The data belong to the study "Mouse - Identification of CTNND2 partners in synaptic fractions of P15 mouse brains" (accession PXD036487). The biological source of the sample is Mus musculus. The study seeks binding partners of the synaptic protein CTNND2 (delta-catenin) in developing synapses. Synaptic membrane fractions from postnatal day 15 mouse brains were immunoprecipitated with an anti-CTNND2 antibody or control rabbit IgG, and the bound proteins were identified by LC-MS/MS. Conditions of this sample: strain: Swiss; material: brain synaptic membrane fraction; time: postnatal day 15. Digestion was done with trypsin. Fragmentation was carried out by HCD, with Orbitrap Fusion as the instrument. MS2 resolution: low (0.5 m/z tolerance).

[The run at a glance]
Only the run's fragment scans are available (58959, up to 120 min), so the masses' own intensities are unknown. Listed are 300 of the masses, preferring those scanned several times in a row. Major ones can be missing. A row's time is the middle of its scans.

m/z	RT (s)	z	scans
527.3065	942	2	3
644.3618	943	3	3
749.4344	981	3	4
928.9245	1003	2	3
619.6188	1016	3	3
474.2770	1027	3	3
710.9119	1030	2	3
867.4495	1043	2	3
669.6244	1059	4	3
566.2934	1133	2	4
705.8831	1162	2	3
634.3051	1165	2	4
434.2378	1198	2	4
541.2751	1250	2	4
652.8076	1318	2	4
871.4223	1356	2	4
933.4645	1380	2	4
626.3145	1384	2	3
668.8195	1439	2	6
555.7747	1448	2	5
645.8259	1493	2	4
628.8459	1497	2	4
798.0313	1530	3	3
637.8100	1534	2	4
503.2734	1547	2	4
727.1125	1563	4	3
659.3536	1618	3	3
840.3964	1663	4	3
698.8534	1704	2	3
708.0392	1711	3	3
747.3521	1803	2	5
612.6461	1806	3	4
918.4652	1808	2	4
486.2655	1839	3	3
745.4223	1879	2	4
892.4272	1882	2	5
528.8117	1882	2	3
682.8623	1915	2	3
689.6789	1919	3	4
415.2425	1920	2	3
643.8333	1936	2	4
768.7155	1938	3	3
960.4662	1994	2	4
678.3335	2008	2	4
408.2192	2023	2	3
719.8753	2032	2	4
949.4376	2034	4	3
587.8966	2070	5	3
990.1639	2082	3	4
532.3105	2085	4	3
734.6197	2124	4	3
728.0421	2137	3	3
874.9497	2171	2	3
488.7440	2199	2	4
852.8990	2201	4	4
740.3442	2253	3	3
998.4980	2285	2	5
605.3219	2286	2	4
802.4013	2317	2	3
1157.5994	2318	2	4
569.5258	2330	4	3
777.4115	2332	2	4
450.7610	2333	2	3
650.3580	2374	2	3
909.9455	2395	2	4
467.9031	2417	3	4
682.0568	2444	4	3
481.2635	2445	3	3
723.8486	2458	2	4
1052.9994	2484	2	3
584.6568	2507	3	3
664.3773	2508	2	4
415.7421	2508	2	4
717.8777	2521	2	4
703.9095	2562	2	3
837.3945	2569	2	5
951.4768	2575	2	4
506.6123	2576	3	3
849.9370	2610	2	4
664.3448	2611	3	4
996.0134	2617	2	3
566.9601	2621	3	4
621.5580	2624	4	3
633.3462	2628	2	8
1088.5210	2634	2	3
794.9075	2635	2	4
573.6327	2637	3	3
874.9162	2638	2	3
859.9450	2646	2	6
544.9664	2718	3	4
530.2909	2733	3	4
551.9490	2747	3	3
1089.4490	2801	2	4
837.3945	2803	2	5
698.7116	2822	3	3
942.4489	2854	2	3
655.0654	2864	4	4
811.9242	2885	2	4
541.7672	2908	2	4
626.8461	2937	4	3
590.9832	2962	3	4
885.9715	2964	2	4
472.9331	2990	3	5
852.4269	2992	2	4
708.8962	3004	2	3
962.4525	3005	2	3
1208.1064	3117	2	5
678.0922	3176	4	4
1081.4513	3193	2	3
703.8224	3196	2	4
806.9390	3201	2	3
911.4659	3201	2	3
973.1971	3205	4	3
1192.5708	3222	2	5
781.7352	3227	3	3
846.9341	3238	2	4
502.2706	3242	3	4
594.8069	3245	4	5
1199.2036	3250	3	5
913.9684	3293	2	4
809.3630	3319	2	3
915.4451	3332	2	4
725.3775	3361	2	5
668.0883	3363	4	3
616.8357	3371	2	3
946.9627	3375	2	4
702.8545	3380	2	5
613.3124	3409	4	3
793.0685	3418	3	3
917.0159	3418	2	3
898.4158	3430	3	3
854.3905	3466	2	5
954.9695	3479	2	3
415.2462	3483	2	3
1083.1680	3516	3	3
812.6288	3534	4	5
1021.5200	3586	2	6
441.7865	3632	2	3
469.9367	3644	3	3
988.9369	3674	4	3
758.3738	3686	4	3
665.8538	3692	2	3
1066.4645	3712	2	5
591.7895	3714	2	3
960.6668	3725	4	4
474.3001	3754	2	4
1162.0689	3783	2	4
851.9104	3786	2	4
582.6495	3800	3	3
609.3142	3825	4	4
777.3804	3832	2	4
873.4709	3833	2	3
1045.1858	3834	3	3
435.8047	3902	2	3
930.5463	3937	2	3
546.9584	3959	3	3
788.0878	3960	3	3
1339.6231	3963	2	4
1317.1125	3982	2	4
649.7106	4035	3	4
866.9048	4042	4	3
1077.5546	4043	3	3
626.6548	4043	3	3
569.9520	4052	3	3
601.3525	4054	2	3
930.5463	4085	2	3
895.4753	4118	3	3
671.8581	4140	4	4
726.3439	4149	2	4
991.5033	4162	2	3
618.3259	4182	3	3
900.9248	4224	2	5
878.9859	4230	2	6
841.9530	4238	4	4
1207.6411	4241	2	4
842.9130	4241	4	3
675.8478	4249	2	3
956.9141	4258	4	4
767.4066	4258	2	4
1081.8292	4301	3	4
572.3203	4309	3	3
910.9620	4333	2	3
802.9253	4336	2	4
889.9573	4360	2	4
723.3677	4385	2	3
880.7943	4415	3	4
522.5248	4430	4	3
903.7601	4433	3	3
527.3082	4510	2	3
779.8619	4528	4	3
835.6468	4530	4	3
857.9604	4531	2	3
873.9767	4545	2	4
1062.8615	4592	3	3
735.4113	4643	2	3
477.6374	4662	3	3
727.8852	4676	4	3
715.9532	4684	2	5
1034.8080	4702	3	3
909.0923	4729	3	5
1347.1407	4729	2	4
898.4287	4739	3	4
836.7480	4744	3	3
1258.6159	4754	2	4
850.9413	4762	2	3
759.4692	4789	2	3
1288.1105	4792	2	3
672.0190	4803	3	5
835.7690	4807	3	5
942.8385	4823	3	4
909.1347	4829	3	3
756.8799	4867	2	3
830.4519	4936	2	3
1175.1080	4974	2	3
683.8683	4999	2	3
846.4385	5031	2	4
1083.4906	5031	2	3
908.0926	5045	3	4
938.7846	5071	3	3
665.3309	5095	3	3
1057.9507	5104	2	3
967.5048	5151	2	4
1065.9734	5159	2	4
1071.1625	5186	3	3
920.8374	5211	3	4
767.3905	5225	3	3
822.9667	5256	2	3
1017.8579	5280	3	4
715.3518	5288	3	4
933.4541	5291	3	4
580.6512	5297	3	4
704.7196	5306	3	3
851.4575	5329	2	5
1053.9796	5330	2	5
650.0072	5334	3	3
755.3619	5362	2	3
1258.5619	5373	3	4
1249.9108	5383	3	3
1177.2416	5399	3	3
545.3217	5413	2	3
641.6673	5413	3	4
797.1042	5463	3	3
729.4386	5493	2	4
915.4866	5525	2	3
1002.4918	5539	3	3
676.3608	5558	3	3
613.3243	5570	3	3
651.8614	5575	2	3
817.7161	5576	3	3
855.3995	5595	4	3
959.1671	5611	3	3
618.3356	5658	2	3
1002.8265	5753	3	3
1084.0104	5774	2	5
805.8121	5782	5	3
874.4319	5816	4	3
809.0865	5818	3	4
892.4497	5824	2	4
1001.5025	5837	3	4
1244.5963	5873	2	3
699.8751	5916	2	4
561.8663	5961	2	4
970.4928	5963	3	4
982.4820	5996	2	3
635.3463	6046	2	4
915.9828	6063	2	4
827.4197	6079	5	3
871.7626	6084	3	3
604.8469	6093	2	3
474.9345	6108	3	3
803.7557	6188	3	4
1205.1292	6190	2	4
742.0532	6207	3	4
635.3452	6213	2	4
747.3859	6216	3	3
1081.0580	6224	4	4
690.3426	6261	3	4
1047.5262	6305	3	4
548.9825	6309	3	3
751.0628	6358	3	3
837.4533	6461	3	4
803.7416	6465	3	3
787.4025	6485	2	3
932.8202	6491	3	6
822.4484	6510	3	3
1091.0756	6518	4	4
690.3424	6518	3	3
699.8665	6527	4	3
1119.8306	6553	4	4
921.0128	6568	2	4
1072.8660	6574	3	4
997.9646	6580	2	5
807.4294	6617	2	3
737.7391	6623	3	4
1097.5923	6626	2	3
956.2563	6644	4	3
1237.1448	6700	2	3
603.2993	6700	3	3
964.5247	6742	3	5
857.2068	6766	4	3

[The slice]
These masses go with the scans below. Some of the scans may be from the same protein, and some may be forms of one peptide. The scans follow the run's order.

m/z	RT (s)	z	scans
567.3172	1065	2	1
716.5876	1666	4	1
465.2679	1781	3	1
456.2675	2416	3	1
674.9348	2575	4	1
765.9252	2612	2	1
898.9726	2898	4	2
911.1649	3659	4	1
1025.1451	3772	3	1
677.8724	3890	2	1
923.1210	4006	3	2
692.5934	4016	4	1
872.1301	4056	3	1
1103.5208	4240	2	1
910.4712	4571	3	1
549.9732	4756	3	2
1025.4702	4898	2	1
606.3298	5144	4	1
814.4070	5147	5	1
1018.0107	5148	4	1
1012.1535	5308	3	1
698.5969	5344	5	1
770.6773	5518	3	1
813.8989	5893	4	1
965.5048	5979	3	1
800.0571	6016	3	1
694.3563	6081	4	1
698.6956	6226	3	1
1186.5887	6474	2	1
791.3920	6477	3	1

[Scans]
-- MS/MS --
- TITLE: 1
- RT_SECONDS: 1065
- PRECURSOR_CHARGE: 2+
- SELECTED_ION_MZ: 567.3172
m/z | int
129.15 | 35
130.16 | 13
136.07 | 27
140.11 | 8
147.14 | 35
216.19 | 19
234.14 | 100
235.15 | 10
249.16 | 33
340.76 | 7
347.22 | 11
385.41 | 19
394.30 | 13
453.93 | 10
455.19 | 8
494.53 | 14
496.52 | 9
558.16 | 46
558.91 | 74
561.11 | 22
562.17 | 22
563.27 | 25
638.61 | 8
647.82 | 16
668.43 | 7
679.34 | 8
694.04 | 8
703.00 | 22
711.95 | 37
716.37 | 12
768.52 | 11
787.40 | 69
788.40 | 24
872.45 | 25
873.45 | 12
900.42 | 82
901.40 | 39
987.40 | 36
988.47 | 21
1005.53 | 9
Explained peaks: 147.14 y1 +K, 234.14 y2 +S, 347.22 y3 +I, 679.34 y7, 455.19 b4, 716.37 b7 +SSS, 787.40 b8 +A, 394.30 b8^2, 900.42 b9 +I, 987.40 b10 +S, 129.15 y1-H2O, 216.19 y2-H2O, 872.45 a9, 558.16 prec-H2O^2, 788.40 b8 isotope, 901.40 b9 isotope, 988.47 b10 isotope
Call: NRAISSSAISK [99%]
Protein: Cleavage and polyadenylation specificity factor subunit 7 (Cpsf7, Q8BTV2)

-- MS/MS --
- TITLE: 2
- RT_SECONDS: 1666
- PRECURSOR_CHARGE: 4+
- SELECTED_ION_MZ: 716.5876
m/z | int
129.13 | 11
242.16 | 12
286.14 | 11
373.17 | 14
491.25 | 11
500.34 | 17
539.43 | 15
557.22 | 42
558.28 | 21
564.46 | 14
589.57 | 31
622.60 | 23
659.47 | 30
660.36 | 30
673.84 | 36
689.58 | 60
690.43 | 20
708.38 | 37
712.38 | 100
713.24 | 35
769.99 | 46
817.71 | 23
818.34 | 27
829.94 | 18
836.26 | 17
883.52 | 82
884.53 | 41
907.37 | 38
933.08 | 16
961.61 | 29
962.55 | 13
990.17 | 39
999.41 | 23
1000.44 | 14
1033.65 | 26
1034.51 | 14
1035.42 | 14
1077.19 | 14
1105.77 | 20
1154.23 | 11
Explained peaks: 564.46 y9^2, 818.34 y13^2, 883.52 y14^2 +M, 589.57 y14^3, 933.08 y15^2 +V, 622.60 y15^3, 961.61 y16^2 +G, 990.17 y17^2 +G, 660.36 y17^3, 1033.65 y18^2 +S, 1077.19 y19^2 +S, 1105.77 y20^2 +G, 1154.23 y21^2 +P, 769.99 y21^3, 373.17 b3 +RSE, 557.22 b5 +PS, 999.41 b11, 500.34 b11^2, 829.94 b23^3, 129.13 a1, 689.58 y18^3 or y11^2, 712.38 prec-H2O^4, 558.28 b5 isotope, 1000.44 b11 isotope
Call: RSEPSPGSSGGVMEQHLVQHDRDMAR [99%]
Protein: Potassium/sodium hyperpolarization-activated cyclic nucleotide-gated channel 3 (Hcn3, O88705)

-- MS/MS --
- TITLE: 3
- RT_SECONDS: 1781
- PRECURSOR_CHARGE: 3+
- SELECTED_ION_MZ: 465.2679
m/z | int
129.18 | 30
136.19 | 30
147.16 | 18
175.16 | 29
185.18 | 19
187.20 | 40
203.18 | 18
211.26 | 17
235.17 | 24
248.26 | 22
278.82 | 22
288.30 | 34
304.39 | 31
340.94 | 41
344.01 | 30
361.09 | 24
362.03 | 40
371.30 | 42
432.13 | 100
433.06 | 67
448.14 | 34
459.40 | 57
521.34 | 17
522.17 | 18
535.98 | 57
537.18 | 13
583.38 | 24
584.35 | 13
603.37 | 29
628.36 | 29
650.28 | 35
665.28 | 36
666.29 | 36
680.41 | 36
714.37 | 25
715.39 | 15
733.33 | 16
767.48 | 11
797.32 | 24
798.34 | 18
Explained peaks: 175.16 y1 +R, 371.30 y3 +PV, 583.38 y5 +LV, 680.41 y6 +P, 340.94 y6^2, 767.48 y7 +S, 278.82 b6^2, 714.37 b8 +AS, 129.18 a1, 715.39 b8 isotope
Call: RSAGSPASPLVPVR [95%]
Protein: Potassium/sodium hyperpolarization-activated cyclic nucleotide-gated channel 3 (Hcn3, O88705)

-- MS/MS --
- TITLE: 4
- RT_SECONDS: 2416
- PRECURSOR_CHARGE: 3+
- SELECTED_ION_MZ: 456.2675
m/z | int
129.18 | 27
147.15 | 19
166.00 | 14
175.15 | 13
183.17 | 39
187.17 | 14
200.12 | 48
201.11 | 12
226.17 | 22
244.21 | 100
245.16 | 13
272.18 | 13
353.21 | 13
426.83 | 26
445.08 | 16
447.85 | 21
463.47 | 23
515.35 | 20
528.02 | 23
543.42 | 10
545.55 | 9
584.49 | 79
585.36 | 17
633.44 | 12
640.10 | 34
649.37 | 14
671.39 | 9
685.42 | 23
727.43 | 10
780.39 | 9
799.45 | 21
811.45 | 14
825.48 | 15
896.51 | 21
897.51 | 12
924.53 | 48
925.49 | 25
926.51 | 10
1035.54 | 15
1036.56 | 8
Explained peaks: 147.15 y1 +K, 244.21 y2 +P, 463.47 y8^2, 528.02 y9^2 +E, 584.49 y10^2 +L, 200.12 b2 +AQ, 129.18 y1-H2O, 226.17 y2-H2O, 183.17 b2-NH3
Call: AQLEVRPVMVPK [85%]; else something unlisted [15%]
Protein: Roundabout homolog 1 (Robo1, O89026)

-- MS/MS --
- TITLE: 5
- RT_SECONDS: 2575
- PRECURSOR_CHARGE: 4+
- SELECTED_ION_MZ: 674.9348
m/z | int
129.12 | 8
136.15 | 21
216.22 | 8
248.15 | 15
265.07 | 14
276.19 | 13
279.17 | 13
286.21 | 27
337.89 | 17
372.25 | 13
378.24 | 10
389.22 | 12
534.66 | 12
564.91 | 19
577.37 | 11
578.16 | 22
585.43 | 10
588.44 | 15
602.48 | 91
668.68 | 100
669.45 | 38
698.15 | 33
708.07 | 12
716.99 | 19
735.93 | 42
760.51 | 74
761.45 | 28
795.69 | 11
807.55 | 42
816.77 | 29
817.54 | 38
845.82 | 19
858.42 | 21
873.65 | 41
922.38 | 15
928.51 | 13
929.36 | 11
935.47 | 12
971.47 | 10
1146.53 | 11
Explained peaks: -
Call: none found

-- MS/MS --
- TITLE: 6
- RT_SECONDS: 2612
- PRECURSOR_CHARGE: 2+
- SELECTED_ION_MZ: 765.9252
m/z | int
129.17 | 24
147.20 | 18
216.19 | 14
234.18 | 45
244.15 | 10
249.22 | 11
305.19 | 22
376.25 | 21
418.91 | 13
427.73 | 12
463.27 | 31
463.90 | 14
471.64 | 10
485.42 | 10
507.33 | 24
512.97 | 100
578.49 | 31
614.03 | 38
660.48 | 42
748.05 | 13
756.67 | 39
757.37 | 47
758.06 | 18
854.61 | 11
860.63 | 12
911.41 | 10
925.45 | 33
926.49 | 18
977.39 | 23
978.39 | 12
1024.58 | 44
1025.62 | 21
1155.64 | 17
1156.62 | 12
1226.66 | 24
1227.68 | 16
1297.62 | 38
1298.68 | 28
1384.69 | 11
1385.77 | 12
Explained peaks: 147.20 y1 +K, 234.18 y2 +S, 305.19 y3 +A, 376.25 y4 +A, 507.33 y5 +M, 854.61 b9, 427.73 b9^2, 925.45 b10 +A, 463.27 b10^2, 1024.58 b11 +V, 512.97 b11^2, 1155.64 b12 +M, 578.49 b12^2, 1226.66 b13 +A, 614.03 b13^2, 1297.62 b14 +A, 1384.69 b15 +S, 216.19 y2-H2O, 129.17 a1, 757.37 prec-H2O^2, 926.49 b10 isotope, 1025.62 b11 isotope, 1156.62 b12 isotope, 1227.68 b13 isotope, 1298.68 b14 isotope, 1385.77 b15 isotope
Call: RGLNVAATAAVMAASK [99%]
Protein: Receptor expression-enhancing protein 1 (Reep1, Q8BGH4)

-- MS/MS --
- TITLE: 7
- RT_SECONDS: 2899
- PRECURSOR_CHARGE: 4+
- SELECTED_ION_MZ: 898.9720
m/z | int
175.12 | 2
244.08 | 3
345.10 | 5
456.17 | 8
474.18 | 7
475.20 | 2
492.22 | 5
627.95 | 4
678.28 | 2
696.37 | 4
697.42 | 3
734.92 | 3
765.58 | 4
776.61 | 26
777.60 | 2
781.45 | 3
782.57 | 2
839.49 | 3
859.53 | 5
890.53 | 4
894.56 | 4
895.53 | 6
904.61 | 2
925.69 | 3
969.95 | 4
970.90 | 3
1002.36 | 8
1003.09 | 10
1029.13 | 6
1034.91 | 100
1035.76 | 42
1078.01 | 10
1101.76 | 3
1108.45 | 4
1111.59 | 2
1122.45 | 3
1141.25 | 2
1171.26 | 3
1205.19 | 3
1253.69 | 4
Explained peaks: 696.37 y6, 859.53 y7 +Y, 1253.69 y11, 904.61 y16^2, 1034.91 y28^3, 492.22 b5, 895.53 y16-H2O^2, 244.08 b3-H2O, 474.18 b5-H2O, 1078.01 y29^3 or b30-NH3^3, 475.20 b5-H2O isotope
Call: SSSTEPPPPVRQEPAPKPNNKTPAILYTYSGLR [90%]
Protein: Cleavage and polyadenylation specificity factor subunit 7 (Cpsf7, Q8BTV2)

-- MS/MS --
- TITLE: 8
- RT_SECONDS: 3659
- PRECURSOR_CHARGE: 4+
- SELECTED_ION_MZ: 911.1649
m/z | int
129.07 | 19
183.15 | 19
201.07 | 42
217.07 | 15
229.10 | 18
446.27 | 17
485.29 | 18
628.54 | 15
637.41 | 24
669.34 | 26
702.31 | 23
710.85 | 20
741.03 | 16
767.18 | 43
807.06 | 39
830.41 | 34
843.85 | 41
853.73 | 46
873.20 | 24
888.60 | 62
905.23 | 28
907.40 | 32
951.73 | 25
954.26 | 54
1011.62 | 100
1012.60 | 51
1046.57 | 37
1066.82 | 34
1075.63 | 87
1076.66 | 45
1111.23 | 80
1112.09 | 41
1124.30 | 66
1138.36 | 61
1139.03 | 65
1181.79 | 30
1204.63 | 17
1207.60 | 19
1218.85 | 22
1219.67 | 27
Explained peaks: 1207.60 y11, 807.06 y14^2 +YLE, 888.60 y15^2 +Y, 954.26 y16^2 +M, 1011.62 y17^2 +D, 1075.63 y18^2 +Q, 1111.23 y19^2 +A, 741.03 y19^3, 1218.85 y21^2 +SE, 905.23 y23^3 +EF, 1066.82 y27^3, 1138.36 y29^3 +SQ, 229.10 b2 +EV, 1204.63 b10, 710.85 b12^2 +SE, 129.07 y1-H2O, 637.41 b11-H2O^2, 201.07 a2
Call: EVSQQRAEEFSEAQDMYYLETSAKESDNVEK isolated at M+1 [90%]
Protein: Ras-related protein Rab-30 (Rab30, Q923S9)

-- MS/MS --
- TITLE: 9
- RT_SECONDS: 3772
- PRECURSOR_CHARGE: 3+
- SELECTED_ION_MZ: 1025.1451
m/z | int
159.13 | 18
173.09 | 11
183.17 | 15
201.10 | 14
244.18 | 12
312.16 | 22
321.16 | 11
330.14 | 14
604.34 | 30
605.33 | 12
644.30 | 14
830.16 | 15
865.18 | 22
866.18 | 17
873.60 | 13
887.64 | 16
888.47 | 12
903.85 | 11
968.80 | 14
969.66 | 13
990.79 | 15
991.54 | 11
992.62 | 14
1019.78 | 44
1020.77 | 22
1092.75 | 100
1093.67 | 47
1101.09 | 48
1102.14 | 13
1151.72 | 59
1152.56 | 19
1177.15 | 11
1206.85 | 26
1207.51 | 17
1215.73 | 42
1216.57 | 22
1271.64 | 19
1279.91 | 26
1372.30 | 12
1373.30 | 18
Explained peaks: 321.16 y3 +SSK, 604.34 y6 +PSV, 830.16 y17^2, 887.64 y18^2 +D, 1019.78 y20^2 +TY, 1101.09 y21^2 +Y, 1151.72 y22^2 +T, 1215.73 y23^2 +Q, 1279.91 y24^2 +Q, 201.10 b2 +VT, 330.14 b3 +E, 644.30 b5 +WQ, 873.60 b7 +QT, 183.17 b2-H2O, 312.16 b3-H2O, 1177.15 b21-H2O^2, 173.09 a2, 159.13 imm. W, 605.33 y6 isotope
Call: VTEWQQTYTYDSGIHSGVNTCVPSVSSK [90%]
Protein: Junction plakoglobin (Jup, Q02257)

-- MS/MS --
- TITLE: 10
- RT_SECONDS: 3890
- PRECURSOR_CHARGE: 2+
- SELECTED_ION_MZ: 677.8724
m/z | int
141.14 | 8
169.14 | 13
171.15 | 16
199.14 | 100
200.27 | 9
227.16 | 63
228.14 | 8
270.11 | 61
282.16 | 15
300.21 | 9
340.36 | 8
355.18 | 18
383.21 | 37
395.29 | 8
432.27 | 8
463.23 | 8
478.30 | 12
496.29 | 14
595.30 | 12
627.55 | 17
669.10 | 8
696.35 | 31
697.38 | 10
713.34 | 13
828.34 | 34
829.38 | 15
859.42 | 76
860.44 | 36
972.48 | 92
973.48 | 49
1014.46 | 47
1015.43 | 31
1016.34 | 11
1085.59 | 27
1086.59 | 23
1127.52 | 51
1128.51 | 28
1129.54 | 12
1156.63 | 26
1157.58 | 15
Explained peaks: 432.27 y4, 595.30 y5 +Y, 696.35 y6 +T, 859.42 y7 +Y, 972.48 y8 +L, 1085.59 y9 +I, 1156.63 y10 +A, 627.55 y11^2 +P, 199.14 b2 +TP, 270.11 b3 +A, 383.21 b4 +I, 496.29 b5 +L, 478.30 b5-H2O, 171.15 a2, 355.18 a4, 669.10 prec-H2O^2, 697.38 y6 isotope, 860.44 y7 isotope, 973.48 y8 isotope, 1086.59 y9 isotope, 1157.58 y10 isotope
Call: TPAILYTYSGLR [99%]
Protein: Cleavage and polyadenylation specificity factor subunit 7 (Cpsf7, Q8BTV2)

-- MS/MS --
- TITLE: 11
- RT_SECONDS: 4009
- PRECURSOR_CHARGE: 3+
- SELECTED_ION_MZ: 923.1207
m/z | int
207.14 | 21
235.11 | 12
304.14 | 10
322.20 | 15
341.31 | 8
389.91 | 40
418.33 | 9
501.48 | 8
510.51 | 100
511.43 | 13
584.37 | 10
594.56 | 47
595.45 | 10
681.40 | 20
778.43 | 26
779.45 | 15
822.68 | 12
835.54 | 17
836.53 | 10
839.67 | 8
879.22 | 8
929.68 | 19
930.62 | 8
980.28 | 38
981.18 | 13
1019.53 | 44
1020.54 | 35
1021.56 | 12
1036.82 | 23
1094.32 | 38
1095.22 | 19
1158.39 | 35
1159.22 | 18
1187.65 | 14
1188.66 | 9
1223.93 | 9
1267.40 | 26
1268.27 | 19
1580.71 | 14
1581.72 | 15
Explained peaks: 584.37 y6, 681.40 y7 +P, 341.31 y7^2, 778.43 y8 +P, 389.91 y8^2, 835.54 y9 +G, 418.33 y9^2, 1019.53 y11 +PS, 510.51 y11^2, 1187.65 y13 +PA, 594.56 y13^2, 822.68 y18^2, 879.22 y19^2 +I, 929.68 y20^2 +T, 980.28 y21^2 +T, 1036.82 y22^2 +L, 1094.32 y23^2 +D, 1158.39 y24^2 +Q, 1223.93 y25^2 +M, 1267.40 y26^2 +S, 235.11 b2 +SF, 322.20 b3 +S, 1580.71 b15, 501.48 y11-H2O^2, 304.14 b3-H2O, 207.14 a2, 779.45 y8 isotope, 836.53 y9 isotope, 1020.54 y11 isotope, 1188.66 y13 isotope, 1581.72 b15 isotope
Call: SFSMQDLTTIRGDGAPAPSGPPPPGTGR [99%]
Protein: Receptor expression-enhancing protein 1 (Reep1, Q8BGH4)

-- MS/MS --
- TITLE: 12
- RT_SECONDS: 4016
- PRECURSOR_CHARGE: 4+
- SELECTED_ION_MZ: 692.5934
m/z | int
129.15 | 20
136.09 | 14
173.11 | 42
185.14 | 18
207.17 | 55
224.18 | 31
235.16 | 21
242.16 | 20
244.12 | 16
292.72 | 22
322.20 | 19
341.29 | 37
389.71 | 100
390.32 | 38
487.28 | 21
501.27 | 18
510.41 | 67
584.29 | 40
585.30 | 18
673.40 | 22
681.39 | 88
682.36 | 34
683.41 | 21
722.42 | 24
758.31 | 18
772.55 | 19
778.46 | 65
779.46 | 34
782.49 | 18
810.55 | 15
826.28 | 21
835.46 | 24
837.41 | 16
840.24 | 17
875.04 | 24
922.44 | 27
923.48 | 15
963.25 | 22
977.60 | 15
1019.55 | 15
The same neutral mass as scan 11, in a different charge state and at about the same time. The peaks in common include scan 11's y6, y7, y7^2, y8, y8^2, y9, y11 and y11^2.
Explained peaks: 390.32 y4, 487.28 y5 +P, 244.12 y5^2, 584.29 y6 +P, 292.72 y6^2, 681.39 y7 +P, 341.29 y7^2, 778.46 y8 +P, 389.71 y8^2, 835.46 y9 +G, 922.44 y10 +S, 1019.55 y11 +P, 510.41 y11^2, 772.55 y24^3, 235.16 b2 +SF, 322.20 b3 +S, 875.04 b17^2, 207.17 a2, 585.30 y6 isotope, 682.36 y7 isotope, 779.46 y8 isotope
Call: SFSMQDLTTIRGDGAPAPSGPPPPGTGR [90%]
Protein: Receptor expression-enhancing protein 1 (Reep1, Q8BGH4)

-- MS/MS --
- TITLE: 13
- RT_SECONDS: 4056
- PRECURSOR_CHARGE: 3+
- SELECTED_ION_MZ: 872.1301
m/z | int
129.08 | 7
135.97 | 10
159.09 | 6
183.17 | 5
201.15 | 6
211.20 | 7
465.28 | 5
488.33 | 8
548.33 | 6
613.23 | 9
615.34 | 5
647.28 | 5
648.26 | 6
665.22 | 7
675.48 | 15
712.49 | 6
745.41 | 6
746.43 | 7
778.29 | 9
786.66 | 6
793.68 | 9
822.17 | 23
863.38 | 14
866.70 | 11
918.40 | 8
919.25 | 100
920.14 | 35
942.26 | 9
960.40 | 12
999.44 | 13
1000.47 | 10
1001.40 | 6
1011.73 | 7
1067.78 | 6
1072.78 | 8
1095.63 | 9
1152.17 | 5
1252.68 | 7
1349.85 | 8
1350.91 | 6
Explained peaks: 746.43 y7, 1252.68 y12, 1349.85 y13 +P, 675.48 y13^2, 822.17 y16^2 +PPV, 548.33 y16^3, 919.25 y18^2 +PP, 613.23 y18^3, 201.15 b2 +EA, 665.22 b6, 778.29 b7 +L, 129.08 y1-H2O, 647.28 b6-H2O, 135.97 imm. Y, 1350.91 y13 isotope
Call: EAYADDLPPPPVPPPAIKSPTVQSK [90%]
Protein: Roundabout homolog 1 (Robo1, O89026)

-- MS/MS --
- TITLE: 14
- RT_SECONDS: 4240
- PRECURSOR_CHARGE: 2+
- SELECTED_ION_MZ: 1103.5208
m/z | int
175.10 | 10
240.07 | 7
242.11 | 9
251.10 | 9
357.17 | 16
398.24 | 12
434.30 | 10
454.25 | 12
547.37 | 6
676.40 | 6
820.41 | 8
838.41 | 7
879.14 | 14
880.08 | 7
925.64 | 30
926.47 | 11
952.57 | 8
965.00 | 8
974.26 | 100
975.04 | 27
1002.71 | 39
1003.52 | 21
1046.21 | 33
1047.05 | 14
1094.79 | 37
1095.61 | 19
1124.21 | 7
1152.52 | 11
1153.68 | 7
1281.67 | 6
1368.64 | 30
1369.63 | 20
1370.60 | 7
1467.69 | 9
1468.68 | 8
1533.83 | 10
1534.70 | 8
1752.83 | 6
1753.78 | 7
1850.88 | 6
Explained peaks: 434.30 y3 +MKR, 547.37 y4 +I, 676.40 y5 +E, 952.57 y7 +FE, 1152.52 y9 +AE, 1281.67 y10 +E, 1368.64 y11 +S, 1467.69 y12 +V, 1752.83 y15 +PST, 925.64 y16^2 +P, 974.26 y17^2 +P, 1002.71 y18^2 +G, 1046.21 y19^2 +S, 357.17 b4, 454.25 b5 +P, 838.41 b9, 965.00 y17-H2O^2, 242.11 b3-H2O, 820.41 b9-H2O, 175.10 y1 or a2, 1094.79 prec-H2O^2, 1153.68 y9 isotope, 1369.63 y11 isotope, 1468.68 y12 isotope, 1753.78 y15 isotope
Call: DSGPPPSTVSEAEFEEIMKR [99%]
Protein: Cleavage and polyadenylation specificity factor subunit 7 (Cpsf7, Q8BTV2)

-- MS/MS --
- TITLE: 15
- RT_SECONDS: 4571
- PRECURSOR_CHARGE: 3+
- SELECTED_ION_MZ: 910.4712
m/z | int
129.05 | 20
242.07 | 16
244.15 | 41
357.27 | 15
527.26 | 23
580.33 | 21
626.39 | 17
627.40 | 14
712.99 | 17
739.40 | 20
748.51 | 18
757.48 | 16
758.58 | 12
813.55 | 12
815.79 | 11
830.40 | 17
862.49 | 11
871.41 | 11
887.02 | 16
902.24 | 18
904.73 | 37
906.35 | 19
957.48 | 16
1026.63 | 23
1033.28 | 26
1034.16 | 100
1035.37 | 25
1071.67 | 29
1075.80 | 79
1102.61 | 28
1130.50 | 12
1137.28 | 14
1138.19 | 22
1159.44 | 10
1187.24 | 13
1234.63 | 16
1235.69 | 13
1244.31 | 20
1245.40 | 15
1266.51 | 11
Explained peaks: 244.15 y2 +PK, 357.27 y3 +L, 527.26 y5 +AV, 757.48 y7 +TE, 957.48 y9 +SL, 1071.67 y10 +N, 1234.63 y11 +Y, 1102.61 y20^2, 242.07 b2 +IQ, 712.99 b12^2, 748.51 b13^2 +A, 887.02 b15^2 +YN, 1187.24 b21^2, 129.05 y1-H2O, 830.40 b14^2 or y22^3, 904.73 prec-H2O^3, 1235.69 y11 isotope
Call: IQFHNVKPECLDAYNSLTEAVLPK [99%]
Protein: Protein NipSnap homolog 1 (Nipsnap1, O55125)

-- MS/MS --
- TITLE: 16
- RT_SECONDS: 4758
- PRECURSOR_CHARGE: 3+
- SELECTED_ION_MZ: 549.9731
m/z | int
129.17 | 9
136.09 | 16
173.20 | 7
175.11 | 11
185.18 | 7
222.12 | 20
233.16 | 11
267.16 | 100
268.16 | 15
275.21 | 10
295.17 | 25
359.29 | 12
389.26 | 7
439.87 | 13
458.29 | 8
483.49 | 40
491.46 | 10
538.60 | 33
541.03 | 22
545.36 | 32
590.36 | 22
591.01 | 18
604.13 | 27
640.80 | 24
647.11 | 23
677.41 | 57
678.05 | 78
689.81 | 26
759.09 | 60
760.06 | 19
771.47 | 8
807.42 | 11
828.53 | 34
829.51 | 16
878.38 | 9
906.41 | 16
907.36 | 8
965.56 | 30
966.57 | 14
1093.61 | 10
Explained peaks: 175.11 y1 +R, 359.29 y3 +LA, 458.29 y4 +V, 545.36 y5 +S, 771.47 y7 +LL, 828.53 y8 +G, 965.56 y9 +H, 483.49 y9^2, 1093.61 y10 +Q, 604.13 y11^2 +I, 677.41 y12^2 +F, 759.09 y13^2 +Y, 295.17 b2 +MY, 267.16 a2, 136.09 imm. Y, 829.51 y8 isotope, 966.57 y9 isotope
Call: MYFIQHGLLSVLAR [99%]
Protein: Potassium/sodium hyperpolarization-activated cyclic nucleotide-gated channel 3 (Hcn3, O88705)

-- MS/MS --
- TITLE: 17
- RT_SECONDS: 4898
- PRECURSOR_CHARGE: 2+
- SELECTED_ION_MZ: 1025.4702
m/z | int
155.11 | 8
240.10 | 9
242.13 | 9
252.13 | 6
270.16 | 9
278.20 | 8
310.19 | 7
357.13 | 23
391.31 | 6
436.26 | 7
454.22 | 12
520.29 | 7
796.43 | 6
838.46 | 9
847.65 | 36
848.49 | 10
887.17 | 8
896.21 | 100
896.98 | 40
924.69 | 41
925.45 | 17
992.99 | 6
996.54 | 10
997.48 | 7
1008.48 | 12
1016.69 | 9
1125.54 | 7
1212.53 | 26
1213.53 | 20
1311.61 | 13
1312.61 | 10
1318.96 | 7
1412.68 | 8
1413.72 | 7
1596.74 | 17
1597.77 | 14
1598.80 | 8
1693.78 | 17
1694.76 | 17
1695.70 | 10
Relative to scan 14, the neutral mass is about 156.10 Da lighter. Shared peaks include scan 14's b4, b5 and b9. Moved by the same mass: that scan's y3 to 278.20 (y2 here), y4 to 391.31 (y3 here), y5 to 520.29 (y4 here), y7 to 796.43 (y6 here), y9 to 996.54 (y8 here).
Explained peaks: 278.20 y2 +MK, 391.31 y3 +I, 520.29 y4 +E, 796.43 y6 +FE, 996.54 y8 +AE, 1212.53 y10 +SE, 1311.61 y11 +V, 1412.68 y12 +T, 1596.74 y14 +PS, 1693.78 y15 +P, 847.65 y15^2, 896.21 y16^2 +P, 924.69 y17^2 +G, 357.13 b4, 454.22 b5 +P, 838.46 b9, 887.17 y16-H2O^2, 242.13 b3-H2O, 436.26 b5-H2O, 925.45 y7 or b10, 1016.69 prec-H2O^2, 997.48 y8 isotope, 1213.53 y10 isotope, 1312.61 y11 isotope, 1413.72 y12 isotope, 1597.77 y14 isotope, 1694.76 y15 isotope
Call: DSGPPPSTVSEAEFEEIMK [99%]
Protein: Cleavage and polyadenylation specificity factor subunit 7 (Cpsf7, Q8BTV2)

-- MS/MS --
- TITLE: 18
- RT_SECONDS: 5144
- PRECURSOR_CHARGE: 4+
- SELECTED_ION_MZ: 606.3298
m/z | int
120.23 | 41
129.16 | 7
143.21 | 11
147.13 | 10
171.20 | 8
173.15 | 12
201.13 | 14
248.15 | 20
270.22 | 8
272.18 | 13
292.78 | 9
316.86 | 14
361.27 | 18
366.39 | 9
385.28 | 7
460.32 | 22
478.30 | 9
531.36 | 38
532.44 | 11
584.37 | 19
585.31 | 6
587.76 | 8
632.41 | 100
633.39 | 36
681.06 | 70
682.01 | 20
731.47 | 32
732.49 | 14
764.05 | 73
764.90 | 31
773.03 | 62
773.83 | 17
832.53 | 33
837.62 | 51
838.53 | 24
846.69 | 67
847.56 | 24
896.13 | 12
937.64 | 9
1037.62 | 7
Explained peaks: 147.13 y1 +K, 248.15 y2 +T, 361.27 y3 +L, 460.32 y4 +V, 531.36 y5 +A, 632.41 y6 +T, 316.86 y6^2, 731.47 y7 +V, 366.39 y7^2, 171.20 b2 +GL, 270.22 b3 +V, 478.30 b5 +AH, 1037.62 b10, 587.76 b11^2 +H, 681.06 b13^2 +AD, 773.03 b15^2 +PS, 846.69 b16^2 +F, 896.13 b17^2 +V, 129.16 y1-H2O, 764.05 b15-H2O^2, 837.62 b16-H2O^2, 937.64 b18-H2O^2, 143.21 a2, 120.23 imm. F, 532.44 y5 isotope, 633.39 y6 isotope, 732.49 y7 isotope
Call: GLVAHMPLFAHADPSFVTAVLTK [99%]
Protein: Potassium/sodium hyperpolarization-activated cyclic nucleotide-gated channel 3 (Hcn3, O88705)

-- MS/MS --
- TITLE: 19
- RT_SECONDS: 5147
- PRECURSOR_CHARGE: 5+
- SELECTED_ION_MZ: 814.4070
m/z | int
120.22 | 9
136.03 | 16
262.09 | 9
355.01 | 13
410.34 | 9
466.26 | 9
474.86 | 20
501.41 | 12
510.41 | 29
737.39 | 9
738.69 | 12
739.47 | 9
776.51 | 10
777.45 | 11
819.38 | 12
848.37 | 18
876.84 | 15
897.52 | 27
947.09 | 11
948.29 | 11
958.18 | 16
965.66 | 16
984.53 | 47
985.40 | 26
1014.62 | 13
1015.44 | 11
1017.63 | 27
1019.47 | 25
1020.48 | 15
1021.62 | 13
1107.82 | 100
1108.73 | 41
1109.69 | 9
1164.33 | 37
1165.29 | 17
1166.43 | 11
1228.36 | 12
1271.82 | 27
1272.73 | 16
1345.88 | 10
Explained peaks: 262.09 y2 +SR, 777.45 y12^2, 958.18 y15^2 +YVV, 1014.62 y16^2 +L, 1107.82 y18^2 +GE, 1164.33 y19^2 +I, 776.51 y19^3, 1228.36 y20^2 +Q, 1271.82 y21^2 +S, 848.37 y21^3, 897.52 y22^3 +F, 984.53 y25^3 +GGF, 819.38 b6, 410.34 b6^2, 948.29 b7 +E, 474.86 b7^2, 1019.47 b8 +A, 510.41 b8^2, 120.22 imm. F, 136.03 imm. Y, 1020.48 b8 isotope
Call: YRQENQEAVGGFFSQIGELYVVHHLWAYKDLQSR [90%]
Protein: Protein NipSnap homolog 1 (Nipsnap1, O55125)

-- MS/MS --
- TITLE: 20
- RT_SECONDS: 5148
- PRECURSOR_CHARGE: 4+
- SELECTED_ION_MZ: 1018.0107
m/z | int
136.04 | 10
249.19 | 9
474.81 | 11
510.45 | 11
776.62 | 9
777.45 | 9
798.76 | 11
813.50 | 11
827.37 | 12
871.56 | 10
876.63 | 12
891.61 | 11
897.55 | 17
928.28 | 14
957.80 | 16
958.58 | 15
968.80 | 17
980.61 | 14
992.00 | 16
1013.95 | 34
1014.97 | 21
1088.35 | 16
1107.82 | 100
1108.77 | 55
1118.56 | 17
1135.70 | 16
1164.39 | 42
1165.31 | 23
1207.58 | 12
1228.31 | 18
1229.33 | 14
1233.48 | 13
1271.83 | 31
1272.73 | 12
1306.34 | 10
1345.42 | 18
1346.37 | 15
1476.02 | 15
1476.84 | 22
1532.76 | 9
Explained peaks: 980.61 y8, 777.45 y12^2, 876.63 y14^2 +VV, 1107.82 y18^2, 1164.39 y19^2 +I, 776.62 y19^3, 1228.31 y20^2 +Q, 1271.83 y21^2 +S, 1345.42 y22^2 +F, 897.55 y22^3, 1476.02 y25^2 +GGF, 474.81 b7^2, 510.45 b8^2 +A, 1118.56 b9 +V, 871.56 b15^2, 928.28 b16^2 +I, 136.04 imm. Y
Call: YRQENQEAVGGFFSQIGELYVVHHLWAYKDLQSR isolated at M+1 [90%]
Protein: Protein NipSnap homolog 1 (Nipsnap1, O55125)

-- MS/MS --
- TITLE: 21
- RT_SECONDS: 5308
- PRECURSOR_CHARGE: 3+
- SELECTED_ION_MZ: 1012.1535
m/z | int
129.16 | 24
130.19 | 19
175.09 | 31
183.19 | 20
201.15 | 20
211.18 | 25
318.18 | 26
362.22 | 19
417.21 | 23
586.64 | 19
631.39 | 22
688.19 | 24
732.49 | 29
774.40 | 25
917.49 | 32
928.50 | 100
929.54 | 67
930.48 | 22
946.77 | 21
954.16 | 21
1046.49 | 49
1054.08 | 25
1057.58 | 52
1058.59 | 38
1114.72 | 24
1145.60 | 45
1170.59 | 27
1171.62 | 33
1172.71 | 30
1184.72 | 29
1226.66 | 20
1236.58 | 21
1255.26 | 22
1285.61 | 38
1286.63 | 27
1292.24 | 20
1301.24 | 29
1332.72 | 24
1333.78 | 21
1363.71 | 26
Explained peaks: 175.09 y1 +R, 631.39 y5, 732.49 y6 +T, 917.49 y8 +GQ, 1046.49 y9 +E, 1145.60 y10 +V, 201.15 b2 +EA, 688.19 b7
Call: EAMCPGVSGEDSSLLLATQVEGQTTNLQR [90%]
Protein: Junction plakoglobin (Jup, Q02257)

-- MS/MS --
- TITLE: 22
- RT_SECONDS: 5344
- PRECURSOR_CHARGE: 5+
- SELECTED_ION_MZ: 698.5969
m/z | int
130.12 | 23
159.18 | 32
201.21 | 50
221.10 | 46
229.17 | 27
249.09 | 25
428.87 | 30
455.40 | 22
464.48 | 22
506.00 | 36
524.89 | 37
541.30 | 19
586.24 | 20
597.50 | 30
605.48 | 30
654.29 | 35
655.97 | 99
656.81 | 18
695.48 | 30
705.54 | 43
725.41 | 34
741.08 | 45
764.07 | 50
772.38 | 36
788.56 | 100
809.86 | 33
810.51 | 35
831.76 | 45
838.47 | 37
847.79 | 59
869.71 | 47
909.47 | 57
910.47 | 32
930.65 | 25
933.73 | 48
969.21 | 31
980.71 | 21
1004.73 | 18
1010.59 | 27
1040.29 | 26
Explained peaks: 541.30 y4, 654.29 y5 +L, 725.41 y6 +A, 838.47 y7 +I, 909.47 y8 +A, 455.40 y8^2, 605.48 y11^2 +SNV, 655.97 y12^2 +T, 705.54 y13^2 +V, 741.08 y14^2 +A, 201.21 b2 +LS, 695.48 b7, 1010.59 b9 +WE, 506.00 b9^2, 869.71 b16^2, 933.73 b17^2 +Q, 969.21 b18^2 +A, 1004.73 b19^2 +A, 1040.29 b20^2 +A, 159.18 imm. W, 910.47 y8 isotope
Call: LSGKPVLWEPLVHAPLQAAAVTSNVAIALTHQR isolated at M+1 [99%]
Protein: Potassium/sodium hyperpolarization-activated cyclic nucleotide-gated channel 3 (Hcn3, O88705)

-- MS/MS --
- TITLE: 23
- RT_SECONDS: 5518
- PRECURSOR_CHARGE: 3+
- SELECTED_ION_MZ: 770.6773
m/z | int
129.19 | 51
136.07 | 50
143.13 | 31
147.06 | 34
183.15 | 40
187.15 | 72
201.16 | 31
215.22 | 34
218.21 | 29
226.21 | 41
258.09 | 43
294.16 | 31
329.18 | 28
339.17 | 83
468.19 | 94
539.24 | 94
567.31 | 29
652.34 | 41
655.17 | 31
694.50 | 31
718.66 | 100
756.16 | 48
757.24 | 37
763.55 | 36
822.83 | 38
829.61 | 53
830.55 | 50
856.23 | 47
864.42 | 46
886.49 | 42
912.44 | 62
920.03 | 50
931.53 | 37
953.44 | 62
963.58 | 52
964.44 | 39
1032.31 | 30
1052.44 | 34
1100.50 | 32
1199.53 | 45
Explained peaks: -
Call: unassigned

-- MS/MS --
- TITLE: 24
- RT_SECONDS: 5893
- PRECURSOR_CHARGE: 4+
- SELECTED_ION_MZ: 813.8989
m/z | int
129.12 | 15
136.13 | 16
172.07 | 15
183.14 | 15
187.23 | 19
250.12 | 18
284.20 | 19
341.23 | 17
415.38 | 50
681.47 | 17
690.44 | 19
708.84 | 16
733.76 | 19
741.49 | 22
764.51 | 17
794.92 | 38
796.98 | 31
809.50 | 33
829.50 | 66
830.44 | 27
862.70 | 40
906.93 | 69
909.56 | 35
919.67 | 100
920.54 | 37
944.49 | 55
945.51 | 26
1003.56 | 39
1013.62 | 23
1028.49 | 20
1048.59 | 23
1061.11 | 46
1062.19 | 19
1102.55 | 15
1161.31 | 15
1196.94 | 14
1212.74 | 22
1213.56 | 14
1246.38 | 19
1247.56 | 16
Explained peaks: 250.12 y2 +CK, 829.50 y7, 415.38 y7^2, 944.49 y8 +D, 1048.59 y20^2, 1028.49 b9, 862.70 b15^2, 919.67 b17^2 +GG, 1003.56 b19^2 +PA, 1061.11 b20^2 +D, 741.49 b21^3 +T, 1212.74 b23^2 +SD, 129.12 y1-H2O, 1013.62 y9-H2O, 1102.55 b21-H2O^2, 809.50 prec-H2O^4, 830.44 y7 isotope, 945.51 y8 isotope
Call: MAQDLKDIIEHLNMAGGPADTSDPLQQICK [90%]
Protein: Nuclear pore glycoprotein p62 (Nup62, Q63850)

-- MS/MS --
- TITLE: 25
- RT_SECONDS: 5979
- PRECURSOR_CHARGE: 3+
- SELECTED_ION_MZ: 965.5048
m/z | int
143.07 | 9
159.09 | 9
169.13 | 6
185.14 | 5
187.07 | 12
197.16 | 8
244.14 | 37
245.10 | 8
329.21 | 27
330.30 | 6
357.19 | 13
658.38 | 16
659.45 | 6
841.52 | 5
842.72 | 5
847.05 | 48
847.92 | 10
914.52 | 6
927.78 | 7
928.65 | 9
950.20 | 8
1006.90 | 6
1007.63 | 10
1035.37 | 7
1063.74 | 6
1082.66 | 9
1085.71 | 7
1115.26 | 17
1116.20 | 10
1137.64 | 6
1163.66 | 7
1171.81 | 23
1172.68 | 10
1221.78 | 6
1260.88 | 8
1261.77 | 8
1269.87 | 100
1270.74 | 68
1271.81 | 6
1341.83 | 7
Explained peaks: 658.38 y6, 1163.66 y11, 914.52 y17^2, 950.20 y18^2 +A, 1006.90 y19^2 +N, 1063.74 y20^2 +L, 1115.26 y21^2 +C, 1171.81 y22^2 +L, 1269.87 y24^2 +PV, 847.05 y24^3, 187.07 b2 +SV, 244.14 b3 +G, 357.19 b4 +I, 1260.88 y24-H2O^2, 169.13 b2-H2O, 159.09 a2, 329.21 a4, 659.45 y6 isotope
Call: SVGIPVLCLNATDDVFSPSHAIPIETAK [90%]
Protein: Phospholipase ABHD3 (Abhd3, Q91ZH7)

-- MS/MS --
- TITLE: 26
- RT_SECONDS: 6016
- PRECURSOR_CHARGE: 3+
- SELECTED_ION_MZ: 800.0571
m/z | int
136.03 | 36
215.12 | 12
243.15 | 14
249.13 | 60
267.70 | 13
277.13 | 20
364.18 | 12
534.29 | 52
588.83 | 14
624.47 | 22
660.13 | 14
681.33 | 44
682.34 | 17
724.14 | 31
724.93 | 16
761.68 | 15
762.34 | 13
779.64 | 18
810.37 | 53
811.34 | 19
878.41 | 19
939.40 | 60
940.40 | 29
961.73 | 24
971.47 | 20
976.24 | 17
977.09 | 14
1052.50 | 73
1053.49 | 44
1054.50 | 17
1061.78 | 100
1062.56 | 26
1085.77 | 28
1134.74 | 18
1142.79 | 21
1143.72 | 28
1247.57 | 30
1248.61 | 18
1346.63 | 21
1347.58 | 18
Explained peaks: 534.29 y4, 267.70 y4^2, 681.33 y5 +F, 810.37 y6 +E, 939.40 y7 +E, 1052.50 y8 +L, 961.73 y16^2, 1061.78 y18^2 +SL, 762.34 y19^3 +Y, 277.13 b2 +LY, 364.18 b3 +S, 588.83 b10^2, 1247.57 b11 +A, 624.47 b11^2, 1346.63 b12 +V, 249.13 a2, 136.03 imm. Y, 682.34 y5 isotope, 811.34 y6 isotope, 940.40 y7 isotope, 1053.49 y8 isotope, 1248.61 b11 isotope, 1347.58 b12 isotope
Call: LYSLSVDHFNAVLEEFPMMR [99%]
Protein: Potassium/sodium hyperpolarization-activated cyclic nucleotide-gated channel 3 (Hcn3, O88705)

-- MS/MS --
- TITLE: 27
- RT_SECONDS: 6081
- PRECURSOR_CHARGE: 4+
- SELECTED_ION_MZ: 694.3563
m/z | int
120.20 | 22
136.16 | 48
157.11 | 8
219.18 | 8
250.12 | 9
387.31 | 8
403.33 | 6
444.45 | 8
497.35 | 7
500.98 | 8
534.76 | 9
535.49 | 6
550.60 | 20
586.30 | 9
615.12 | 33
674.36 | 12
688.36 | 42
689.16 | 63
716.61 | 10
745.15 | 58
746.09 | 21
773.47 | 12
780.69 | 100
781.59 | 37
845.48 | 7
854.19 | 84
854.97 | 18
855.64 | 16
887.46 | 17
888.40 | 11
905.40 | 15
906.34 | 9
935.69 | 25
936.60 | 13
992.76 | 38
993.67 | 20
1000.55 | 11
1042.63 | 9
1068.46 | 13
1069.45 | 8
Explained peaks: 773.47 y6, 387.31 y6^2, 887.46 y7 +N, 444.45 y7^2, 1000.55 y8 +I, 500.98 y8^2, 550.60 y9^2 +V, 615.12 y10^2 +E, 688.36 y11^2 +F, 745.15 y12^2 +L, 497.35 y12^3, 780.69 y13^2 +A, 854.19 y14^2 +F, 992.76 y16^2 +NY, 157.11 b2 +VG, 403.33 b4 +MD, 905.40 b9, 1068.46 b10 +Y, 534.76 b10^2, 674.36 b7-H2O, 935.69 y15^2 or b17-H2O^2, 120.20 imm. F, 136.16 imm. Y, 906.34 b9 isotope, 1069.45 b10 isotope
Call: VGMDSTTVNYFALFEVINHSFVRK [99%]
Protein: Sorting nexin-27 (Snx27, Q3UHD6)

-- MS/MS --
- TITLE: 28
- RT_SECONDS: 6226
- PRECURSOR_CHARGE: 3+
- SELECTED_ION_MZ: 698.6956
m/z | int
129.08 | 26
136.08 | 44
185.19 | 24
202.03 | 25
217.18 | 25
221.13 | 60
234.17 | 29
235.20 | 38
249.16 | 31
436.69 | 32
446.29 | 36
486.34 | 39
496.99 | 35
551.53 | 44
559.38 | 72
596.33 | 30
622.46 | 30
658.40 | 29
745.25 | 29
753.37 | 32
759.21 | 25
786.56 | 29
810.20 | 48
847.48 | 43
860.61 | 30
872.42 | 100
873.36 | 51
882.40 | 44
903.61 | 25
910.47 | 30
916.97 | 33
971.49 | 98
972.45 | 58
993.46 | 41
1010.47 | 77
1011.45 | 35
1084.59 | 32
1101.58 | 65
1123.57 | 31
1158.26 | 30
Explained peaks: 234.17 y2 +SK, 622.46 y5 +FQI, 753.37 y6 +M, 882.40 y7 +E, 1010.47 y8 +Q, 1123.57 y9 +I, 136.08 b2^2 +NR, 249.16 b4^2 +PE, 596.33 b5 +V, 872.42 b7 +FE, 436.69 b7^2, 971.49 b8 +V, 486.34 b8^2, 1084.59 b9 +I, 810.20 b13^2, 129.08 y1-H2O, 217.18 y2-NH3, 903.61 y15-H2O^2, 873.36 b7 isotope, 972.45 b8 isotope, 1011.45 y8 isotope
Call: NRPEVFEVIQEMFQISK [99%]
Protein: Protein unc-13 homolog C (Unc13c, Q8K0T7)

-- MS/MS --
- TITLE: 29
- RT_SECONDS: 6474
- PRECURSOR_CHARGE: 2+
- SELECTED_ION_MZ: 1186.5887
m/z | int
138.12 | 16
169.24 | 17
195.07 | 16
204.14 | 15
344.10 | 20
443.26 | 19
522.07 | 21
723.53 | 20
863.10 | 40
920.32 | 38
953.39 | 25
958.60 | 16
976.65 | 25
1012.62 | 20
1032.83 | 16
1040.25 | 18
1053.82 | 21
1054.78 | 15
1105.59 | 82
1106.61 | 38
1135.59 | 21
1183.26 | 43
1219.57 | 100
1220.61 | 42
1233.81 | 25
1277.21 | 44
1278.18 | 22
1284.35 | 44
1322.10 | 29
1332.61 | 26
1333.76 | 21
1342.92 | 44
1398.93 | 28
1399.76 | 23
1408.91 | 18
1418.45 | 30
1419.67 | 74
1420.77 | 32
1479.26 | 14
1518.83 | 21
Explained peaks: 522.07 y4, 1105.59 y10, 1219.57 y11 +N, 1332.61 y12 +I, 1419.67 y13 +S, 1518.83 y14 +V, 344.10 b3 +DMP, 443.26 b4 +V, 953.39 b8, 1040.25 b9 +S, 1135.59 b10-H2O, 1106.61 y10 isotope, 1220.61 y11 isotope, 1333.76 y12 isotope, 1420.77 y13 isotope
Call: DMPVFTYVSINPNSGDIYALR [90%]
Protein: Protocadherin-19 (Pcdh19, Q80TF3)

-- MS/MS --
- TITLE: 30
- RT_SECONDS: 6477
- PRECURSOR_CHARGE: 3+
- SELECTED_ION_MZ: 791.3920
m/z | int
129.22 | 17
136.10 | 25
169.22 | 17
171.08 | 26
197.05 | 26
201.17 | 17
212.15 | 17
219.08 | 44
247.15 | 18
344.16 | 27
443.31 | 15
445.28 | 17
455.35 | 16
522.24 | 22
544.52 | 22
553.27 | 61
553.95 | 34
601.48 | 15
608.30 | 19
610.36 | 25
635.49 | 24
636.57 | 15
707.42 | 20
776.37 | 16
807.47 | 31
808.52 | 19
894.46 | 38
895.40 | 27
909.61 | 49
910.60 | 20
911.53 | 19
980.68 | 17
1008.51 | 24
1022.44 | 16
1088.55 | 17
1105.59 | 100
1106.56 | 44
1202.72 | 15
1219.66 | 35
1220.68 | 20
Same neutral mass as scan 29, in a different charge state and at about the same time. Recurring here: that scan's b3, b4, y4, y10 and y11.
Explained peaks: 522.24 y4, 635.49 y5 +I, 807.47 y7 +GD, 894.46 y8 +S, 1008.51 y9 +N, 1105.59 y10 +P, 553.27 y10^2, 1219.66 y11 +N, 610.36 y11^2, 247.15 b2 +DM, 344.16 b3 +P, 443.31 b4 +V, 1088.55 y10-NH3, 544.52 y10-H2O^2, 601.48 y11-H2O^2, 1022.44 b9-H2O, 219.08 a2, 136.10 imm. Y, 808.52 y7 isotope, 895.40 y8 isotope, 1106.56 y10 isotope, 1220.68 y11 isotope
Call: DMPVFTYVSINPNSGDIYALR [99%]
Protein: Protocadherin-19 (Pcdh19, Q80TF3)

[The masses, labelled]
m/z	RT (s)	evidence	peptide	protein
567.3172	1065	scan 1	NRAISSSAISK	Cpsf7
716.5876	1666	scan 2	RSEPSPGSSGGVMEQHLVQHDRDMAR	Hcn3
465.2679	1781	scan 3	RSAGSPASPLVPVR	Hcn3
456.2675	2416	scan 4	AQLEVRPVMVPK	Robo1
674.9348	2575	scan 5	unassigned	-
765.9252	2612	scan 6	RGLNVAATAAVMAASK	Reep1
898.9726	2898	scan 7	SSSTEPPPPVRQEPAPKPNNKTPAILYTYSGLR	Cpsf7
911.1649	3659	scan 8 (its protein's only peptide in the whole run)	EVSQQRAEEFSEAQDMYYLETSAKESDNVEK isolated at M+1	Rab30 (rests on one peptide)
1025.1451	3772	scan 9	VTEWQQTYTYDSGIHSGVNTCVPSVSSK	Jup
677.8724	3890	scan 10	TPAILYTYSGLR	Cpsf7
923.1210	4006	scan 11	SFSMQDLTTIRGDGAPAPSGPPPPGTGR	Reep1
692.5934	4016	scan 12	SFSMQDLTTIRGDGAPAPSGPPPPGTGR	Reep1
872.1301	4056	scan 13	EAYADDLPPPPVPPPAIKSPTVQSK	Robo1
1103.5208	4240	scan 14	DSGPPPSTVSEAEFEEIMKR	Cpsf7
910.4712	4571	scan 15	IQFHNVKPECLDAYNSLTEAVLPK	Nipsnap1
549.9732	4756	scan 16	MYFIQHGLLSVLAR	Hcn3
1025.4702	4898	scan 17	DSGPPPSTVSEAEFEEIMK	Cpsf7
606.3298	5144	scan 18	GLVAHMPLFAHADPSFVTAVLTK	Hcn3
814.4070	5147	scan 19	YRQENQEAVGGFFSQIGELYVVHHLWAYKDLQSR	Nipsnap1
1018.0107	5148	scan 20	YRQENQEAVGGFFSQIGELYVVHHLWAYKDLQSR isolated at M+1	Nipsnap1
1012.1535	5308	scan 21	EAMCPGVSGEDSSLLLATQVEGQTTNLQR	Jup
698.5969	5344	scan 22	LSGKPVLWEPLVHAPLQAAAVTSNVAIALTHQR isolated at M+1	Hcn3
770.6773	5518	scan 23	unassigned	-
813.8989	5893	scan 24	MAQDLKDIIEHLNMAGGPADTSDPLQQICK	Nup62
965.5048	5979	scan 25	SVGIPVLCLNATDDVFSPSHAIPIETAK	Abhd3
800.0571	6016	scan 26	LYSLSVDHFNAVLEEFPMMR	Hcn3
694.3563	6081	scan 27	VGMDSTTVNYFALFEVINHSFVRK	Snx27
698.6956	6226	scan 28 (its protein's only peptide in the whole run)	NRPEVFEVIQEMFQISK	Unc13c (rests on one peptide)
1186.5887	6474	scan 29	DMPVFTYVSINPNSGDIYALR	Pcdh19
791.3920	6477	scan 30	DMPVFTYVSINPNSGDIYALR	Pcdh19

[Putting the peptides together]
- Scans 1, 7, 10, 14 and 17: 5 peptides of Cleavage and polyadenylation specificity factor subunit 7 (Cpsf7, Q8BTV2). These scans cover residues 46-78 and 324-354 of its 471 residues.
- Scans 2, 3, 16, 18, 22 and 26: 6 peptides of Potassium/sodium hyperpolarization-activated cyclic nucleotide-gated channel 3 (Hcn3, O88705). These scans cover residues 420-442, 464-477, 513-532, 557-582, 595-627 and 647-660 of its 779 residues.
- Scans 4 and 13: 2 peptides of Roundabout homolog 1 (Robo1, O89026). These scans cover residues 1435-1471 of its 1612 residues.
- Scans 6, 11 and 12: 2 peptides of Receptor expression-enhancing protein 1 (Reep1, Q8BGH4). These scans cover residues 124-139 and 150-177 of its 201 residues.
- Scans 9 and 21: 2 peptides of Junction plakoglobin (Jup, Q02257). These scans cover residues 13-40 and 87-115 of its 745 residues.
- Scans 15, 19 and 20: 2 peptides of Protein NipSnap homolog 1 (Nipsnap1, O55125). These scans cover residues 74-97 and 210-243 of its 284 residues.